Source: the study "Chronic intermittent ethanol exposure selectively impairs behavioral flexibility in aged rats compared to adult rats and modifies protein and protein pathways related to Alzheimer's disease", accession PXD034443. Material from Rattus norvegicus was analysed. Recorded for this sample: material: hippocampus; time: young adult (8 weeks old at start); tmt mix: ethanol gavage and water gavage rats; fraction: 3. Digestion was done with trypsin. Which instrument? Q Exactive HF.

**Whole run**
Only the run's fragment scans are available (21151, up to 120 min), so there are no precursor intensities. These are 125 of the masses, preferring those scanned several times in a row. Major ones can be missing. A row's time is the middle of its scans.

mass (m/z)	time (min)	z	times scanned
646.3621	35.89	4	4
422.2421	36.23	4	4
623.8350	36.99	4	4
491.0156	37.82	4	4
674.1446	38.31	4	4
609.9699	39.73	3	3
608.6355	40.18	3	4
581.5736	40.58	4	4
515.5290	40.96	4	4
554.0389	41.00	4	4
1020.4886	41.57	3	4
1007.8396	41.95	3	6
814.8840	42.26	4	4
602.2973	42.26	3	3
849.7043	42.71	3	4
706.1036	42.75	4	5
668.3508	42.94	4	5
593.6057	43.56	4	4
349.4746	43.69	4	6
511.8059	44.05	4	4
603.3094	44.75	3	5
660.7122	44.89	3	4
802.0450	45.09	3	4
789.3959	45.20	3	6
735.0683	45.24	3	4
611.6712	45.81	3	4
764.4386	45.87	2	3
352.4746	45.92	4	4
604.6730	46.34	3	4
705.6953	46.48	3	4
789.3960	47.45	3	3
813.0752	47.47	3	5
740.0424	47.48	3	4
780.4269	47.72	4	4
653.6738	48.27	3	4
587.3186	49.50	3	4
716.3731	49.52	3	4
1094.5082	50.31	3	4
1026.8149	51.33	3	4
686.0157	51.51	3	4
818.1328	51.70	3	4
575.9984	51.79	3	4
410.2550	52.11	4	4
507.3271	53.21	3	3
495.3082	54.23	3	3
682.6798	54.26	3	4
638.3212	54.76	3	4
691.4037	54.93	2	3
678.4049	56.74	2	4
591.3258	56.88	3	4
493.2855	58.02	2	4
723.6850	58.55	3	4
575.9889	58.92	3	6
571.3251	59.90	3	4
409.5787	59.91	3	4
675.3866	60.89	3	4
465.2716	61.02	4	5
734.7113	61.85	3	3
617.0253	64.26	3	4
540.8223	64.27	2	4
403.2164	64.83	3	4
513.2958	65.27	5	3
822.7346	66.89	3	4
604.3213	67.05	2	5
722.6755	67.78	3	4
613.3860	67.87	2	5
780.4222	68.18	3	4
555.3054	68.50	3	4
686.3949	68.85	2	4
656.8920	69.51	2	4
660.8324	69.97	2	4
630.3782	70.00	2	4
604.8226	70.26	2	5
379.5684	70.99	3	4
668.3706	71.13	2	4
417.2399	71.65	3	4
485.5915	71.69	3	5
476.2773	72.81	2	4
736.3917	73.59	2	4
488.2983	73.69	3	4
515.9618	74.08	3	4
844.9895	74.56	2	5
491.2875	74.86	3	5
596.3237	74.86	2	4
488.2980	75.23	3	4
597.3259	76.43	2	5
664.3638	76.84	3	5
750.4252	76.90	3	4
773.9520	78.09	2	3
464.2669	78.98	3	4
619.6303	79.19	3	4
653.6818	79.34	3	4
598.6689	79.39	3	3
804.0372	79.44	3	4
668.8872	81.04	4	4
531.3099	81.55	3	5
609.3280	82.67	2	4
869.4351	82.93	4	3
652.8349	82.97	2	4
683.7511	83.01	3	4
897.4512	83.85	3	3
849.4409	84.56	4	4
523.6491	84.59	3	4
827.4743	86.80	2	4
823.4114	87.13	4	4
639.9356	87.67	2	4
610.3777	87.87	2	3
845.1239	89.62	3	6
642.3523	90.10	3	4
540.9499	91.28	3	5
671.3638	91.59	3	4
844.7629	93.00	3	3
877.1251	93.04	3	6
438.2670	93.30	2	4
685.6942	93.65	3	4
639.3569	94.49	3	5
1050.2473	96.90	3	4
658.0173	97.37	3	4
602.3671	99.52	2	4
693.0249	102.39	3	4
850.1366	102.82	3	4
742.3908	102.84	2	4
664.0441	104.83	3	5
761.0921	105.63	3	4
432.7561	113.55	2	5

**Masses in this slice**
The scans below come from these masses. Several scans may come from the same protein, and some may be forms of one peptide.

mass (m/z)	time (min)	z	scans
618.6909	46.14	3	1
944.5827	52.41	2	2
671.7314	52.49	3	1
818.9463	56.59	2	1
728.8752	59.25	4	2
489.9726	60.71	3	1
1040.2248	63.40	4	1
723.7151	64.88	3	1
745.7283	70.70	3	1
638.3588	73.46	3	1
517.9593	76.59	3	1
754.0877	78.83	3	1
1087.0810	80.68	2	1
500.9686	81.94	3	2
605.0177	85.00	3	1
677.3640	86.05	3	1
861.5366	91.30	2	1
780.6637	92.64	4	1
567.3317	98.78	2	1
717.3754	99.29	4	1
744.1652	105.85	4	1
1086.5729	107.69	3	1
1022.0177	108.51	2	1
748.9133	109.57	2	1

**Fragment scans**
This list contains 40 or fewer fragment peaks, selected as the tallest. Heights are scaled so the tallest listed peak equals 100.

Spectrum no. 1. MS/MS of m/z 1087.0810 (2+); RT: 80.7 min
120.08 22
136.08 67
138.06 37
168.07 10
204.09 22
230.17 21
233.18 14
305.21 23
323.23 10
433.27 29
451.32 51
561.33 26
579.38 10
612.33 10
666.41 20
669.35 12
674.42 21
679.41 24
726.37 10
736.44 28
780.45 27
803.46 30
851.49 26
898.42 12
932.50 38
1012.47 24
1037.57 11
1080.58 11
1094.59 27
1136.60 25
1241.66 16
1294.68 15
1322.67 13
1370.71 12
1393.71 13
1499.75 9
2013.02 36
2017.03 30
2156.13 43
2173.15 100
ID: (+304.21)-QQLEEFGWANSQK(+304.21) (99%)
From: Dual specificity protein phosphatase 15 (Dusp15, B4F7B7)
Peak annotations: Imm-F (120.08), cleaved tag (305.21), b1 (433.27), y1 (451.32), b2 (561.33), y2 (579.38), y8-H2O++ (612.33), y3 (666.41), b3 (674.42), y4 (780.45), b4 (803.46), y5 (851.49), b5 (932.50), y6 (1037.57), y7 (1094.59), b7 (1136.60), y8 (1241.66), a8 (1294.68), b8 (1322.67), y9 (1370.71), b9 (1393.71), y10 (1499.75), precursor (2173.15)

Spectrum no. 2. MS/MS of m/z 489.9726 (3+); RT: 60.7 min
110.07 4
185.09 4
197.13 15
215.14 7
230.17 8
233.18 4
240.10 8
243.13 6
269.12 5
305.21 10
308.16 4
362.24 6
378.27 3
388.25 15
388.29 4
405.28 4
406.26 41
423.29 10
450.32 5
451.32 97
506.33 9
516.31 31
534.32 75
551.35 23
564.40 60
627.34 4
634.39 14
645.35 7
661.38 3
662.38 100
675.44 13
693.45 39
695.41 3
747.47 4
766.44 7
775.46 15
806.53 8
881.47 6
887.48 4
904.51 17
ID: (+304.21)-TQQLEIK(+304.21) (60%); or (+304.21)-TQQLELK(+304.21) (40%)
From: Growth arrest-specific protein 7 (Gas7, O55148) (or a close relative)
Peak annotations for the first candidate: int. LE-CO (215.14), int. LE (243.13), cleaved tag (305.21), a1 (378.27), b1 (406.26), y1 (451.32), a2 (506.33), b2-H2O (516.31), b2 (534.32), y2 (564.40), a3 (634.39), b3-NH3 (645.35), b3 (662.38), y3-H2O (675.44), y3 (693.45), a4 (747.47), b4 (775.46), y4 (806.53), b5-NH3 (887.48), b5 (904.51)

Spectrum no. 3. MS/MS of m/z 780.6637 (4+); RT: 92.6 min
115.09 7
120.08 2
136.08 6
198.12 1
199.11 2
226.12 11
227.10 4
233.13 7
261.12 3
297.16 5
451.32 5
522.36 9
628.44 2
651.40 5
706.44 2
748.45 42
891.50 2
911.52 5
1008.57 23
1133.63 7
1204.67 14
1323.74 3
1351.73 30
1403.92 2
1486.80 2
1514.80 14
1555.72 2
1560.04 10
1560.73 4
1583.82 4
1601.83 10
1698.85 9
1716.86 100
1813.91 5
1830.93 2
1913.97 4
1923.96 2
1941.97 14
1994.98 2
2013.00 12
ID: (+304.21)-RGPFELEAFYSDPQAVPYPEAK(+304.21) (99%)
From: Heat shock protein 105 kDa (Hsph1, Q66HA8)
Peak annotations: Imm-F (120.08), Imm-Y (136.08), int. PQ-CO (198.12), int. PE-CO (199.11), int. PQ (226.12), int. PE (227.10), int. PY-CO (233.13), int. PY (261.12), int. PQA (297.16), y1 (451.32), y2 (522.36), y3 (651.40), y4 (748.45), b5 (891.50), y5 (911.52), y6 (1008.57), b7 (1133.63), b8 (1204.67), a9 (1323.74), b9 (1351.73), a10 (1486.80), b10 (1514.80), b11-H2O (1583.82), b11 (1601.83), b12-H2O (1698.85), b12 (1716.86), b13 (1813.91), a14 (1913.97), b14-H2O (1923.96), b14 (1941.97), b15-H2O (1994.98), b15 (2013.00)

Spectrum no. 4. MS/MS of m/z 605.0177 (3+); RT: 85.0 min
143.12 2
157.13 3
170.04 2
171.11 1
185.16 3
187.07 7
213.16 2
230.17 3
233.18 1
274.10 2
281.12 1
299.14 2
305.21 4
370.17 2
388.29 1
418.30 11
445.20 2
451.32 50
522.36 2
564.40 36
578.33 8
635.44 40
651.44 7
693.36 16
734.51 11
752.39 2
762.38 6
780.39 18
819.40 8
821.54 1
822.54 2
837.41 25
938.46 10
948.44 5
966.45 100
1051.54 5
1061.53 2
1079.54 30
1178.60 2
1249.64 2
ID: (+304.21)-LC(+57.02)DSGELVAIK(+304.21) (99%)
From: Glycogen synthase kinase-3 beta (Gsk3b, P18266)
Peak annotations: int. VA-CO (143.12), int. VA (171.11), int. LV-CO (185.16), int. GE (187.07), int. LV (213.16), int. SGE (274.10), cleaved tag (305.21), b1 (418.30), y1 (451.32), y2 (564.40), b2 (578.33), y3 (635.44), b3 (693.36), y4 (734.51), a4 (752.39), b4-H2O (762.38), b4 (780.39), b5-H2O (819.40), b5 (837.41), a6 (938.46), b6-H2O (948.44), b6 (966.45), a7 (1051.54), b7-H2O (1061.53), b7 (1079.54), b8 (1178.60), b9 (1249.64)

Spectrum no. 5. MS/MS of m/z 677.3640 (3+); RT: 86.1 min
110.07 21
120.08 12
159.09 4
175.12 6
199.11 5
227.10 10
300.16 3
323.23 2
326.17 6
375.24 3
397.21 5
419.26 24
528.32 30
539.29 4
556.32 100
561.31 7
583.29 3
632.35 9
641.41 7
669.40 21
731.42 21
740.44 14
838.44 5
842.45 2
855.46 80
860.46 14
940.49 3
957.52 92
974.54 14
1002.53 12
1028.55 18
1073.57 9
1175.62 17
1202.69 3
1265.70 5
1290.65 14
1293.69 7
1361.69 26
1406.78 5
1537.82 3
ID: (+304.21)-NHIADFAPEVAWVTR (99%)
From: Bifunctional glutamate/proline--tRNA ligase (Eprs1, A0A8I6GJ92)
Peak annotations: Imm-H (110.07), Imm-F (120.08), Imm-W (159.09), y1 (175.12), int. PE-CO (199.11), int. PE (227.10), int. IAD (300.16), int. PEV (326.17), y3 (375.24), int. APEV (397.21), b1 (419.26), a2 (528.32), b2-NH3 (539.29), b2 (556.32), y4 (561.31), int. PEVAW (583.29), y5 (632.35), a3 (641.41), b3 (669.40), y6 (731.42), b4 (740.44), b5-NH3 (838.44), y7-H2O (842.45), b5 (855.46), y7 (860.46), y8-NH3 (940.49), y8 (957.52), a6 (974.54), b6 (1002.53), y9 (1028.55), b7 (1073.57), y10 (1175.62), y11 (1290.65), y12 (1361.69)

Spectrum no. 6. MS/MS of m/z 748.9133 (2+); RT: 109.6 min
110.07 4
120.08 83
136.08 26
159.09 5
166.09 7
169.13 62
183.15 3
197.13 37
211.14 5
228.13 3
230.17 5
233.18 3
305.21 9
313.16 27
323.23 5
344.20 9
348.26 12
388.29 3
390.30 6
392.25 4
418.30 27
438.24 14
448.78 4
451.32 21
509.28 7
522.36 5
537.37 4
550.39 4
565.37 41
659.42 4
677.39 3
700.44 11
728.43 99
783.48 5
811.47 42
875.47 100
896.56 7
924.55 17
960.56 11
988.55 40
ID: (+304.21)-LFYM(+15.99)IPVFF (99%)
From: Leukocyte receptor cluster member 4 (Mboat7, B5DFK0)
Peak annotations: Imm-F (120.08), Imm-Y (136.08), y1 (166.09), int. PV-CO (169.13), int. IP-CO (183.15), int. PV (197.13), int. IP (211.14), cleaved tag (305.21), y2 (313.16), int. PVF (344.20), a1 (390.30), b1 (418.30), y4 (509.28), a2 (537.37), b2 (565.37), a3 (700.44), b3 (728.43), b4-CH4SO (811.47), b4 (875.47), b5-CH4SO (924.55), a5 (960.56), b5 (988.55)

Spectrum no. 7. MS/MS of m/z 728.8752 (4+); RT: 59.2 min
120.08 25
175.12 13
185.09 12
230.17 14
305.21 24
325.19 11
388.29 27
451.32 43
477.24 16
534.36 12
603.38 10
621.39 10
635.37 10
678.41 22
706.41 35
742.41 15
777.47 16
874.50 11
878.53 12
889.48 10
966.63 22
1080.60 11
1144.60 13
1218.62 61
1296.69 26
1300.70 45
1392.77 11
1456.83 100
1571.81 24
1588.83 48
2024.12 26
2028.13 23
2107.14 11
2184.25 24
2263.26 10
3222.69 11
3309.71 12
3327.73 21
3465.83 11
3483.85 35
ID: TTSFAESC(+57.02)K(+304.21)PVQQPSAFGSM(+15.99)K(+304.21) (60%)
From: Glycogen synthase kinase-3 beta (Gsk3b, P18266), if the peptide is right
Peak annotations: Imm-F (120.08), b2-H2O (185.09), cleaved tag (305.21), y1 (451.32), y2-CH4SO (534.36), y3-CH4SO (621.39), y4-CH4SO (678.41), y4 (742.41), y5 (889.48), y8-CH4SO (1080.60), y8 (1144.60)

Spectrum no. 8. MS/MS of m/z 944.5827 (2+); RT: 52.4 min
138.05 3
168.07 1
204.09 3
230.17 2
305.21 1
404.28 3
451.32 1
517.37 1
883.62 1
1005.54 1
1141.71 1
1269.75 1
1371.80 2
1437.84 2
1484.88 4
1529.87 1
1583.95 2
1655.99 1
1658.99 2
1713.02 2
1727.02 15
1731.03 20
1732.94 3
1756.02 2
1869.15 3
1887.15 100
ID: (+304.21)-VLTEEEK(+304.21)K(+304.21) (90%)
From: Secretogranin-1 (Chgb, O35314)
Peak annotations: cleaved tag (305.21), b1 (404.28), y1 (451.32), b2 (517.37), y2 (883.62), b6 (1005.54), y4 (1141.71), y6 (1371.80), b7 (1437.84), y7 (1484.88)

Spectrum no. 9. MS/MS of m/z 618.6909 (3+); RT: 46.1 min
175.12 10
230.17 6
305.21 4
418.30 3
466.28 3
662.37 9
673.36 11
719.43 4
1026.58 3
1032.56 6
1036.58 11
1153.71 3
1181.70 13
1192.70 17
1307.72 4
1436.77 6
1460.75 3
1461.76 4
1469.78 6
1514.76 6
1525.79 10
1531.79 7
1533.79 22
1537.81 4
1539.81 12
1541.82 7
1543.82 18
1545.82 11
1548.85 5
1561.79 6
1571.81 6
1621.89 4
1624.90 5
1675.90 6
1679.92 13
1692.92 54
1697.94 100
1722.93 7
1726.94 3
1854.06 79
ID: (+304.21)-LEDSK(+304.21)PNSSLR (99%)
From: Ubiquitin-conjugating enzyme E2 Q2 (Ube2q2l, A6JZZ5)
Peak annotations: y1 (175.12), cleaved tag (305.21), b1 (418.30), b3 (662.37), y6 (673.36), a5 (1153.71), b5 (1181.70), y8 (1192.70), y9 (1307.72), y10 (1436.77), b9-H2O (1548.85), precursor (1854.06)

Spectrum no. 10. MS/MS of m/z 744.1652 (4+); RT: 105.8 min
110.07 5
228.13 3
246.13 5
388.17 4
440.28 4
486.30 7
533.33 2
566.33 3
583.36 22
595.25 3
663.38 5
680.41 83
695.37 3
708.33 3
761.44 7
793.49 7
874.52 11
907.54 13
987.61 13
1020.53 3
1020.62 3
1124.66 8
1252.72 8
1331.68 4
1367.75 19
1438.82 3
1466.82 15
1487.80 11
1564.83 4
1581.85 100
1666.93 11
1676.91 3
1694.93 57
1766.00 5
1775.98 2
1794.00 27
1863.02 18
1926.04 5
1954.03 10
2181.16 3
ID: (+304.21)-IDEVLLHQDVDLVC(+57.02)INLPPPLTR (99%)
From: Gfo/Idh/MocA-like oxidoreductase domain containing 1 (Gfod1, A0ABK0L8X2)
Peak annotations: Imm-H (110.07), int. IN (228.13), int. C(+57.02)IN (388.17), y4 (486.30), b2 (533.33), y5-NH3 (566.33), y5 (583.36), y6-NH3 (663.38), y6 (680.41), b4 (761.44), y7 (793.49), b5 (874.52), y8 (907.54), b6 (987.61), y9 (1020.62), b7 (1124.66), b8 (1252.72), b9 (1367.75), a10 (1438.82), b10 (1466.82), b11-NH3 (1564.83), b11 (1581.85), a12 (1666.93), b12-H2O (1676.91), b12 (1694.93), a13 (1766.00), b13-H2O (1775.98), b13 (1794.00), a14 (1926.04), b14 (1954.03), b16 (2181.16)

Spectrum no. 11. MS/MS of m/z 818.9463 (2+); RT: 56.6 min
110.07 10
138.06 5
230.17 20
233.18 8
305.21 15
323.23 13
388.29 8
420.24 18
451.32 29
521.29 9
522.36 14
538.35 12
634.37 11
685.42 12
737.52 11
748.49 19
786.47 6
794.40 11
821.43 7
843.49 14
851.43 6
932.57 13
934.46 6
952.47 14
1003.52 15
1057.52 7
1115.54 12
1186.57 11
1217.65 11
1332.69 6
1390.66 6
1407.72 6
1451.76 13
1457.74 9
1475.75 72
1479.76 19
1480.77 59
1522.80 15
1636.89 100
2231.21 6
ID: (+304.21)-DTLC(+57.02)GTYAK(+304.21) (99%)
From: LHFPL tetraspan subfamily member 2 protein (Lhfpl2, A6I4W3)
Peak annotations: cleaved tag (305.21), b1 (420.24), y1 (451.32), b2 (521.29), y2 (522.36), b3 (634.37), y3 (685.42), y4 (786.47), b4 (794.40), y5 (843.49), b5 (851.43), b6-H2O (934.46), b6 (952.47), y6 (1003.52), b7 (1115.54), b8 (1186.57), y8 (1217.65), precursor (1636.89)

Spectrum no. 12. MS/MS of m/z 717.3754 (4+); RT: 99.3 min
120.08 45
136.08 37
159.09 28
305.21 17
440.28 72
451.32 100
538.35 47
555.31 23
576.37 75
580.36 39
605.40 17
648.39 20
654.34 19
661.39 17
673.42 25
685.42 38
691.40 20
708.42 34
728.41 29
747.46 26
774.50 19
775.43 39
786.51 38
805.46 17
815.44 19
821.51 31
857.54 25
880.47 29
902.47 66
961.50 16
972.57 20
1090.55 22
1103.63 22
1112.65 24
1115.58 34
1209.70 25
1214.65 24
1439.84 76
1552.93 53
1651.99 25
ID: (+304.21)-YSPIDYSDGSGMNLLQIQEK(+304.21) (90%)
From: Xylulose kinase (Xylb, Q3MIF4)
Peak annotations: Imm-Y (136.08), cleaved tag (305.21), a1 (440.28), y1 (451.32), b2 (555.31), y2 (580.36), y3-NH3 (691.40), y3 (708.42), y4 (821.51), b5 (880.47)

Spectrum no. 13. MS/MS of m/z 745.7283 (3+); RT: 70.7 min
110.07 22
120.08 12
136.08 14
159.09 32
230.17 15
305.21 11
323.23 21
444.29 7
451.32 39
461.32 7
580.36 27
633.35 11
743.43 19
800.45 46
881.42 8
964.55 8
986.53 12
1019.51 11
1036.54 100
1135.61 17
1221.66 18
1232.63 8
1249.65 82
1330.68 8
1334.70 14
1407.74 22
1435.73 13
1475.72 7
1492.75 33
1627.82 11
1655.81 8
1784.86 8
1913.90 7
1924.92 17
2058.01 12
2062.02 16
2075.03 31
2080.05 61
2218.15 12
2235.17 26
ID: (+304.21)-RPFSEDVNWGYEK(+304.21) (99%)
From: Secretogranin-1 (Chgb, O35314)
Peak annotations: Imm-F (120.08), Imm-Y (136.08), Imm-W (159.09), cleaved tag (305.21), y1 (451.32), b1 (461.32), y2 (580.36), y3 (743.43), y4 (800.45), y5 (986.53), b6-NH3 (1019.51), b6 (1036.54), b7 (1135.61), a8 (1221.66), b8-NH3 (1232.63), b8 (1249.65), a9 (1407.74), b9 (1435.73), b10-NH3 (1475.72), b10 (1492.75), a11 (1627.82), b11 (1655.81), b12 (1784.86), precursor (2235.17)

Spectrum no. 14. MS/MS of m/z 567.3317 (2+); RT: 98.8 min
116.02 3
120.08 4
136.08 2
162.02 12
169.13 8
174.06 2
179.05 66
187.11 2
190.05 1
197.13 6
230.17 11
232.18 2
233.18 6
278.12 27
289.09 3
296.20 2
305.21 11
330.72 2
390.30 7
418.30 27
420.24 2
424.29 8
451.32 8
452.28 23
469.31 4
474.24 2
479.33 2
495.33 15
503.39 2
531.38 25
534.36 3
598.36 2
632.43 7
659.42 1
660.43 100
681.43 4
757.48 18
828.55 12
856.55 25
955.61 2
ID: (+304.21)-LLEPVVC(+57.02) (99%)
From: Vacuolar protein sorting-associated protein 4A (Vps4a, Q793F9)
Peak annotations: int. PV-CO (169.13), y1 (179.05), int. PV (197.13), y2 (278.12), int. PVV (296.20), cleaved tag (305.21), a1 (390.30), b1 (418.30), y4 (474.24), a2 (503.39), b2 (531.38), a3 (632.43), b3 (660.43), b4 (757.48), a5 (828.55), b5 (856.55), b6 (955.61)

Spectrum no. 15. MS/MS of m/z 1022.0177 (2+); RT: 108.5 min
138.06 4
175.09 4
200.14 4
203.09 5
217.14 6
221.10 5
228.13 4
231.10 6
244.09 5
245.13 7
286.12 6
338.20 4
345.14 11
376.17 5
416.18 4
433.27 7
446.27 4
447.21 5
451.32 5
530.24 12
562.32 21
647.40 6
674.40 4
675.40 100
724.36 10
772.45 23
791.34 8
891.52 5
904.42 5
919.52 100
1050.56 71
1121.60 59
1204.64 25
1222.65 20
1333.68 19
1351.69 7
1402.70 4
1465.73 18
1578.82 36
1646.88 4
ID: (+304.21)-QELPFMATENIIMAM (99%)
From: Adenylosuccinate lyase (Adsl, A6HSY1)
Peak annotations: int. NI-CO (200.14), y2-H2O (203.09), y2 (221.10), int. NI (228.13), int. TE (231.10), int. EN (244.09), int. PF (245.13), int. TEN (345.14), int. PFM (376.17), int. ATEN (416.18), b1 (433.27), y4-H2O (447.21), b2 (562.32), a3 (647.40), b3 (675.40), b4 (772.45), a5 (891.52), y8-H2O (904.42), b5 (919.52), b6 (1050.56), b7 (1121.60), b8-H2O (1204.64), b8 (1222.65), b9-H2O (1333.68), b9 (1351.69), b10 (1465.73), b11 (1578.82)

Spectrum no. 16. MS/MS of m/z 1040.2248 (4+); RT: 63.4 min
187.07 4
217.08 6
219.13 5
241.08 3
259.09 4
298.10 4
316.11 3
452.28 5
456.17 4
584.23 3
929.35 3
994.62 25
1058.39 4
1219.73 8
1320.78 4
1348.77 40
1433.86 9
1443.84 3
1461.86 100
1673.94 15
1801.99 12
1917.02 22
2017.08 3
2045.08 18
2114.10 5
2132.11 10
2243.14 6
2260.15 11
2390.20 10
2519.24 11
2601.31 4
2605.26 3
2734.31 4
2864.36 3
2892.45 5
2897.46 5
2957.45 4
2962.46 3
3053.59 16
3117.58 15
ID: (+304.21)-QEK(+304.21)PQELPDQDQSEEESEEGEEGEEGATSEVT (90%)
From: Secretogranin-1 (Chgb, O35314)
Peak annotations: int. EG (187.07), int. SE (217.08), y2 (219.13), int. EE-H2O (241.08), int. EE (259.09), int. EEG-H2O (298.10), int. EEG (316.11), int. PDQD (456.17), int. PDQDQ (584.23), b3 (994.62), b5 (1219.73), a6 (1320.78), b6 (1348.77), a7 (1433.86), b7-H2O (1443.84), b7 (1461.86), b9 (1673.94), b10 (1801.99), b11 (1917.02), a12 (2017.08), b12 (2045.08), b13-H2O (2114.10), b13 (2132.11), b14-H2O (2243.14), b15 (2390.20), b16 (2519.24), b19 (2864.36)

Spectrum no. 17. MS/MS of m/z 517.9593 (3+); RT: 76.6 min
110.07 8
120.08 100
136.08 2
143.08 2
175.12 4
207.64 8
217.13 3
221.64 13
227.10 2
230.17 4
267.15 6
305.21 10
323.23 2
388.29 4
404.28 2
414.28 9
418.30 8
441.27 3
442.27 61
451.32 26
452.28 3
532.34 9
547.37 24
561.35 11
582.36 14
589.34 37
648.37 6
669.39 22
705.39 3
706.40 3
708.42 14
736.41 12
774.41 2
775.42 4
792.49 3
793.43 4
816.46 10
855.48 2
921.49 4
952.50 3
ID: (+304.21)-HFFFSMK(+304.21) (99%)
From: Rho guanine nucleotide exchange factor 28 (Arhgef28, P0C6P5)
Peak annotations: Imm-H (110.07), Imm-F (120.08), b1++ (221.64), cleaved tag (305.21), a1 (414.28), b1 (442.27), y1 (451.32), a2 (561.35), y2 (582.36), b2 (589.34), y3 (669.39), a3 (708.42), b3 (736.41), y4 (816.46), b5-H2O (952.50)

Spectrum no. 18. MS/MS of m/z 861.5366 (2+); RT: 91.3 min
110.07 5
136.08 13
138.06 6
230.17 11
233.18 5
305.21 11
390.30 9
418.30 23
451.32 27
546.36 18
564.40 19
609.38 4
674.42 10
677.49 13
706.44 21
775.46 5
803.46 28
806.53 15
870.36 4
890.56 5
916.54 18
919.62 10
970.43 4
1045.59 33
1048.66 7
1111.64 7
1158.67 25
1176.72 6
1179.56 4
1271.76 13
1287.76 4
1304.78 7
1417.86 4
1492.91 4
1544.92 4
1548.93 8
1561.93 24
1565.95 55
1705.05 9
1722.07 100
ID: (+304.21)-LQQEIEILK(+304.21) (99%)
From: Coiled-coil domain-containing protein 93 (Ccdc93, Q5BJT7)
Peak annotations: cleaved tag (305.21), a1 (390.30), b1 (418.30), y1 (451.32), b2 (546.36), y2 (564.40), b3 (674.42), y3 (677.49), a4 (775.46), b4 (803.46), y4 (806.53), b5 (916.54), y5 (919.62), b6 (1045.59), y6 (1048.66), b7 (1158.67), y7 (1176.72), b8 (1271.76), y8-NH3 (1287.76), y8 (1304.78), precursor (1722.07)

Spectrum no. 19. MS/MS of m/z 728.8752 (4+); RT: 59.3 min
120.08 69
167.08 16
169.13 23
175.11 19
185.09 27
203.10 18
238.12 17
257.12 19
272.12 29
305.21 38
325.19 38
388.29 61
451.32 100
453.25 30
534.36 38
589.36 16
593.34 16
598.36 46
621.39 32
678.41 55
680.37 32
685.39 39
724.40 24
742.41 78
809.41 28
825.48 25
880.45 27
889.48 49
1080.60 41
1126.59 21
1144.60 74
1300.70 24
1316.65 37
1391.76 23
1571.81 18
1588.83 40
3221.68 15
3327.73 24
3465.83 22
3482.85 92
ID: TTSFAESC(+57.02)K(+304.21)PVQQPSAFGSM(+15.99)K(+304.21) (90%)
From: Glycogen synthase kinase-3 beta (Gsk3b, P18266)
Peak annotations: Imm-F (120.08), a2 (175.11), b2-H2O (185.09), b2 (203.10), int. QQ (257.12), b3-H2O (272.12), cleaved tag (305.21), int. PVQ (325.19), y1 (451.32), int. PVQQ (453.25), y2-CH4SO (534.36), int. C(+57.02)K(+304.21) (593.34), y2 (598.36), y3-CH4SO (621.39), y4-CH4SO (678.41), int. SC(+57.02)K(+304.21) (680.37), y3 (685.39), y4-H2O (724.40), y4 (742.41), int. ESC(+57.02)K(+304.21) (809.41), y5-CH4SO (825.48), y5 (889.48), y8-CH4SO (1080.60), y8-H2O (1126.59), y8 (1144.60), b9 (1316.65)

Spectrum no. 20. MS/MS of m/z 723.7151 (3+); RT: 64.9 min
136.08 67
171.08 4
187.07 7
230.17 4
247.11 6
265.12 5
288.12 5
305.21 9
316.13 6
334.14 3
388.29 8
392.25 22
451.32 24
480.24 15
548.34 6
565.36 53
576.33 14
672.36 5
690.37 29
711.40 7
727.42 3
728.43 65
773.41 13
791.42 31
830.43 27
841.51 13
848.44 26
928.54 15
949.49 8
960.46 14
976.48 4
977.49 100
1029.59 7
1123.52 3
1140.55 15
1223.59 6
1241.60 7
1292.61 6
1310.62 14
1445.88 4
ID: (+304.21)-SPSNTGEYTSLYNK(+304.21) (99%)
From: Bifunctional glutamate/proline--tRNA ligase (Eprs1, A0A8I6GJ92)
Peak annotations: Imm-Y (136.08), int. GE (187.07), int. YT-H2O (247.11), int. YT (265.12), int. TGE (288.12), cleaved tag (305.21), b1 (392.25), y1 (451.32), a3 (548.34), y2 (565.36), b3 (576.33), b4-H2O (672.36), b4 (690.37), y3-NH3 (711.40), y3 (728.43), b5-H2O (773.41), b5 (791.42), b6-H2O (830.43), y4 (841.51), b6 (848.44), y5 (928.54), a7 (949.49), b7-NH3 (960.46), b7 (977.49), y6 (1029.59), b8-NH3 (1123.52), b8 (1140.55), b9-H2O (1223.59), b9 (1241.60), b10-H2O (1310.62)

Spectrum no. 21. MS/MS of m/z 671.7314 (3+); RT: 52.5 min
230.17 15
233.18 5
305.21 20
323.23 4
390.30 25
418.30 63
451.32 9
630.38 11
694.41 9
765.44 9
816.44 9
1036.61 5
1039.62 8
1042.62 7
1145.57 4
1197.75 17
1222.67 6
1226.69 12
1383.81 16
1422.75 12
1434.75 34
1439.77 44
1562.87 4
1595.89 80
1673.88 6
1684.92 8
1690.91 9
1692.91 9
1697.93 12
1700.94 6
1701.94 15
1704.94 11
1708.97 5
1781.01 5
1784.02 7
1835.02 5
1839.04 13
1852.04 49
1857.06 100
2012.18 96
ID: (+304.21)-IPDADK(+304.21)ANEK(+304.21) (99%)
From: Heat shock protein 105 kDa (Hsph1, Q66HA8)
Peak annotations: cleaved tag (305.21), a1 (390.30), b1 (418.30), y1 (451.32), b3 (630.38), y3 (694.41), y4 (765.44), b5 (816.44), y5 (1197.75), y7 (1383.81), b9 (1562.87), y9 (1595.89)

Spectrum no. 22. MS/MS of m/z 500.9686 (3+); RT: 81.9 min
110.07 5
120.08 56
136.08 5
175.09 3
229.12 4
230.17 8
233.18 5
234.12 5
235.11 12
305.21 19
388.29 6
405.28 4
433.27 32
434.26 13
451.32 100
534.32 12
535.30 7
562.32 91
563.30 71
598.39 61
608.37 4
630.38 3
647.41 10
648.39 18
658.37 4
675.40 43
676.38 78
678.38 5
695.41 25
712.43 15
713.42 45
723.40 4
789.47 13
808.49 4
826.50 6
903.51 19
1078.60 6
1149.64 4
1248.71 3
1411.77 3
ID: (+304.21)-QELIDFK(+304.21) (60%); or (+304.21)-QELLDFK(+304.21) (35%)
From: Sorting nexin (Snx6, F7FPM8)
Peak annotations for the first candidate: Imm-F (120.08), int. ID (229.12), cleaved tag (305.21), a1 (405.28), b1 (433.27), y1 (451.32), a2 (534.32), b2 (562.32), y2 (598.39), a3 (647.41), b3-NH3 (658.37), b3 (675.40), y3-H2O (695.41), y3 (713.42), y4-H2O (808.49), y4 (826.50), b5 (903.51)

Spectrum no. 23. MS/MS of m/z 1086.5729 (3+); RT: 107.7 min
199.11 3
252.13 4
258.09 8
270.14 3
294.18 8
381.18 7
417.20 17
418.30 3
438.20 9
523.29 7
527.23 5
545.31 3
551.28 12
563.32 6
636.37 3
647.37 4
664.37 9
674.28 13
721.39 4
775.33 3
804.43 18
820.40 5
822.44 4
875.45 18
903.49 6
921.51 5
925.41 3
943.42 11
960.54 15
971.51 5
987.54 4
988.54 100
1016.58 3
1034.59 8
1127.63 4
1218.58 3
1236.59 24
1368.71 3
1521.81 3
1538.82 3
ID: (+304.21)-LNDNGGLPPGEGLLGTVLPPVPATPC(+57.02)PTAE (90%)
From: Neuronal-specific septin-3 (Septin3, Q9WU34)
Peak annotations: int. TP (199.11), int. PPG (252.13), int. PC(+57.02) (258.09), int. PAT (270.14), int. PPV (294.18), int. PPGE (381.18), y4 (417.20), b1 (418.30), int. PPGEG (438.20), int. PATPC(+57.02) (527.23), int. PPGEGL (551.28), int. PPVPAT (563.32), b3 (647.37), y6 (674.28), y7 (775.33), b6 (875.45), y9-H2O (925.41), y9 (943.42), a7 (960.54), b7-NH3 (971.51), b7 (988.54), y12-H2O (1218.58), y12 (1236.59), b11 (1368.71), b13 (1538.82)

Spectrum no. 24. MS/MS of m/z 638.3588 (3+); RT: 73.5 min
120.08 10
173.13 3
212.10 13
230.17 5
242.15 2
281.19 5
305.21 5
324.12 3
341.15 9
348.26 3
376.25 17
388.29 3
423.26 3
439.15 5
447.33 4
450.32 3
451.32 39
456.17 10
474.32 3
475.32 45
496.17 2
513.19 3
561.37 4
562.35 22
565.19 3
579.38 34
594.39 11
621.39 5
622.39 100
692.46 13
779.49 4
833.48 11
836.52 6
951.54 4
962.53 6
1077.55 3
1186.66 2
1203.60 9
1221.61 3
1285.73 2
ID: (+304.21)-AVFPNEDGSLQK(+304.21) (99%)
From: Heme-binding protein 1 (Hebp1, A0A9K3Y6Z3)
Peak annotations: Imm-F (120.08), int. PN (212.10), int. LQ (242.15), cleaved tag (305.21), int. PNE (341.15), a1 (348.26), b1 (376.25), a2 (447.33), y1 (451.32), int. PNED (456.17), b2 (475.32), int. PNEDG (513.19), y2-H2O (561.37), y2-NH3 (562.35), y2 (579.38), a3 (594.39), b3 (622.39), y3 (692.46), y4 (779.49), b5 (833.48), y5 (836.52), y6 (951.54), b6 (962.53), b7 (1077.55), b9-H2O (1203.60), b9 (1221.61)

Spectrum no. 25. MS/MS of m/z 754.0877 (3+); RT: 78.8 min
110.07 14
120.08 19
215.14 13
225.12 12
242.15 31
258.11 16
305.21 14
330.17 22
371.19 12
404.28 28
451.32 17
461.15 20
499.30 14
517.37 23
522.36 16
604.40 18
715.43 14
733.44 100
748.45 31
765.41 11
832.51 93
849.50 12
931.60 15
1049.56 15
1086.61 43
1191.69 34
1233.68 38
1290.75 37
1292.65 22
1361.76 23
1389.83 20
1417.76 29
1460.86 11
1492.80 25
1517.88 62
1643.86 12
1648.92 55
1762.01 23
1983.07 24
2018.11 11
ID: LQEQLMGAVVMEK(+304.21)PNIR (99%)
From: Vacuolar protein sorting-associated protein 4A (Vps4a, Q793F9)
Peak annotations: b2-NH3 (225.12), b2 (242.15), cleaved tag (305.21), b3 (371.19), y4 (499.30), y5 (931.60), y7 (1191.69), y8 (1290.75), y9 (1389.83), y10 (1460.86), y11 (1517.88), y12 (1648.92), y13 (1762.01)

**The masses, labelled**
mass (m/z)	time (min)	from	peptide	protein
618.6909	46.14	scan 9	(+304.21)-LEDSK(+304.21)PNSSLR	Ube2q2l
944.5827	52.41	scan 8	(+304.21)-VLTEEEK(+304.21)K(+304.21)	Chgb
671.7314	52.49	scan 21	(+304.21)-IPDADK(+304.21)ANEK(+304.21)	Hsph1
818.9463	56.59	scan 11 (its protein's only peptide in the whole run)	(+304.21)-DTLC(+57.02)GTYAK(+304.21)	Lhfpl2 (rests on one peptide)
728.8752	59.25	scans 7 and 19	TTSFAESC(+57.02)K(+304.21)PVQQPSAFGSM(+15.99)K(+304.21)	Gsk3b
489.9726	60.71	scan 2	(+304.21)-TQQLEIK(+304.21) (I or L uncertain)	Gas7 (or a close relative)
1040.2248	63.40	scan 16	(+304.21)-QEK(+304.21)PQELPDQDQSEEESEEGEEGEEGATSEVT	Chgb
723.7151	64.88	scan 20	(+304.21)-SPSNTGEYTSLYNK(+304.21)	Eprs1
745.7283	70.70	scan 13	(+304.21)-RPFSEDVNWGYEK(+304.21)	Chgb
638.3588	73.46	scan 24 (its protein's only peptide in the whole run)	(+304.21)-AVFPNEDGSLQK(+304.21)	Hebp1 (rests on one peptide)
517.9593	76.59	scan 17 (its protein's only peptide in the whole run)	(+304.21)-HFFFSMK(+304.21)	Arhgef28 (rests on one peptide)
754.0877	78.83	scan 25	LQEQLMGAVVMEK(+304.21)PNIR	Vps4a
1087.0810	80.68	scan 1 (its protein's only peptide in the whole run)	(+304.21)-QQLEEFGWANSQK(+304.21)	Dusp15 (rests on one peptide)
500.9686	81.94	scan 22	(+304.21)-QELIDFK(+304.21) (I or L uncertain)	Snx6
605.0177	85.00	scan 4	(+304.21)-LC(+57.02)DSGELVAIK(+304.21)	Gsk3b
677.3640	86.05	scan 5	(+304.21)-NHIADFAPEVAWVTR	Eprs1
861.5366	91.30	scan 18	(+304.21)-LQQEIEILK(+304.21)	Ccdc93
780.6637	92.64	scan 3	(+304.21)-RGPFELEAFYSDPQAVPYPEAK(+304.21)	Hsph1
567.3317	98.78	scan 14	(+304.21)-LLEPVVC(+57.02)	Vps4a
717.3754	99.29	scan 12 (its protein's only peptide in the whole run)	(+304.21)-YSPIDYSDGSGMNLLQIQEK(+304.21)	Xylb (rests on one peptide)
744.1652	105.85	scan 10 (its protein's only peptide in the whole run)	(+304.21)-IDEVLLHQDVDLVC(+57.02)INLPPPLTR	Gfod1 (rests on one peptide)
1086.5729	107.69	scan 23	(+304.21)-LNDNGGLPPGEGLLGTVLPPVPATPC(+57.02)PTAE	Septin3
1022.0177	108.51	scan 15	(+304.21)-QELPFMATENIIMAM	Adsl
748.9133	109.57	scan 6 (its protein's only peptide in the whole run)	(+304.21)-LFYM(+15.99)IPVFF	Mboat7 (rests on one peptide)

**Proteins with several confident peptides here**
- Scans 3 and 21: 2 peptides of Heat shock protein 105 kDa (Hsph1, Q66HA8). These scans cover residues 437-458 and 568-577 of its 858 residues.
- Scans 4 and 19: 2 peptides of Glycogen synthase kinase-3 beta (Gsk3b, P18266). These scans cover residues 7-27 and 75-85 of its 420 residues. Scan 7 may belong here too.
- Scans 5 and 20: 2 peptides of Bifunctional glutamate/proline--tRNA ligase (Eprs1, A0A8I6GJ92). These scans cover residues 823-836 and 1099-1113 of its 1519 residues.
- Scans 8, 13 and 16: 3 peptides of Secretogranin-1 (Chgb, O35314). These scans cover residues 243-274, 571-583 and 645-652 of its 675 residues.
- Scans 14 and 25: 2 peptides of Vacuolar protein sorting-associated protein 4A (Vps4a, Q793F9). These scans cover residues 109-125 and 397-403 of its 437 residues.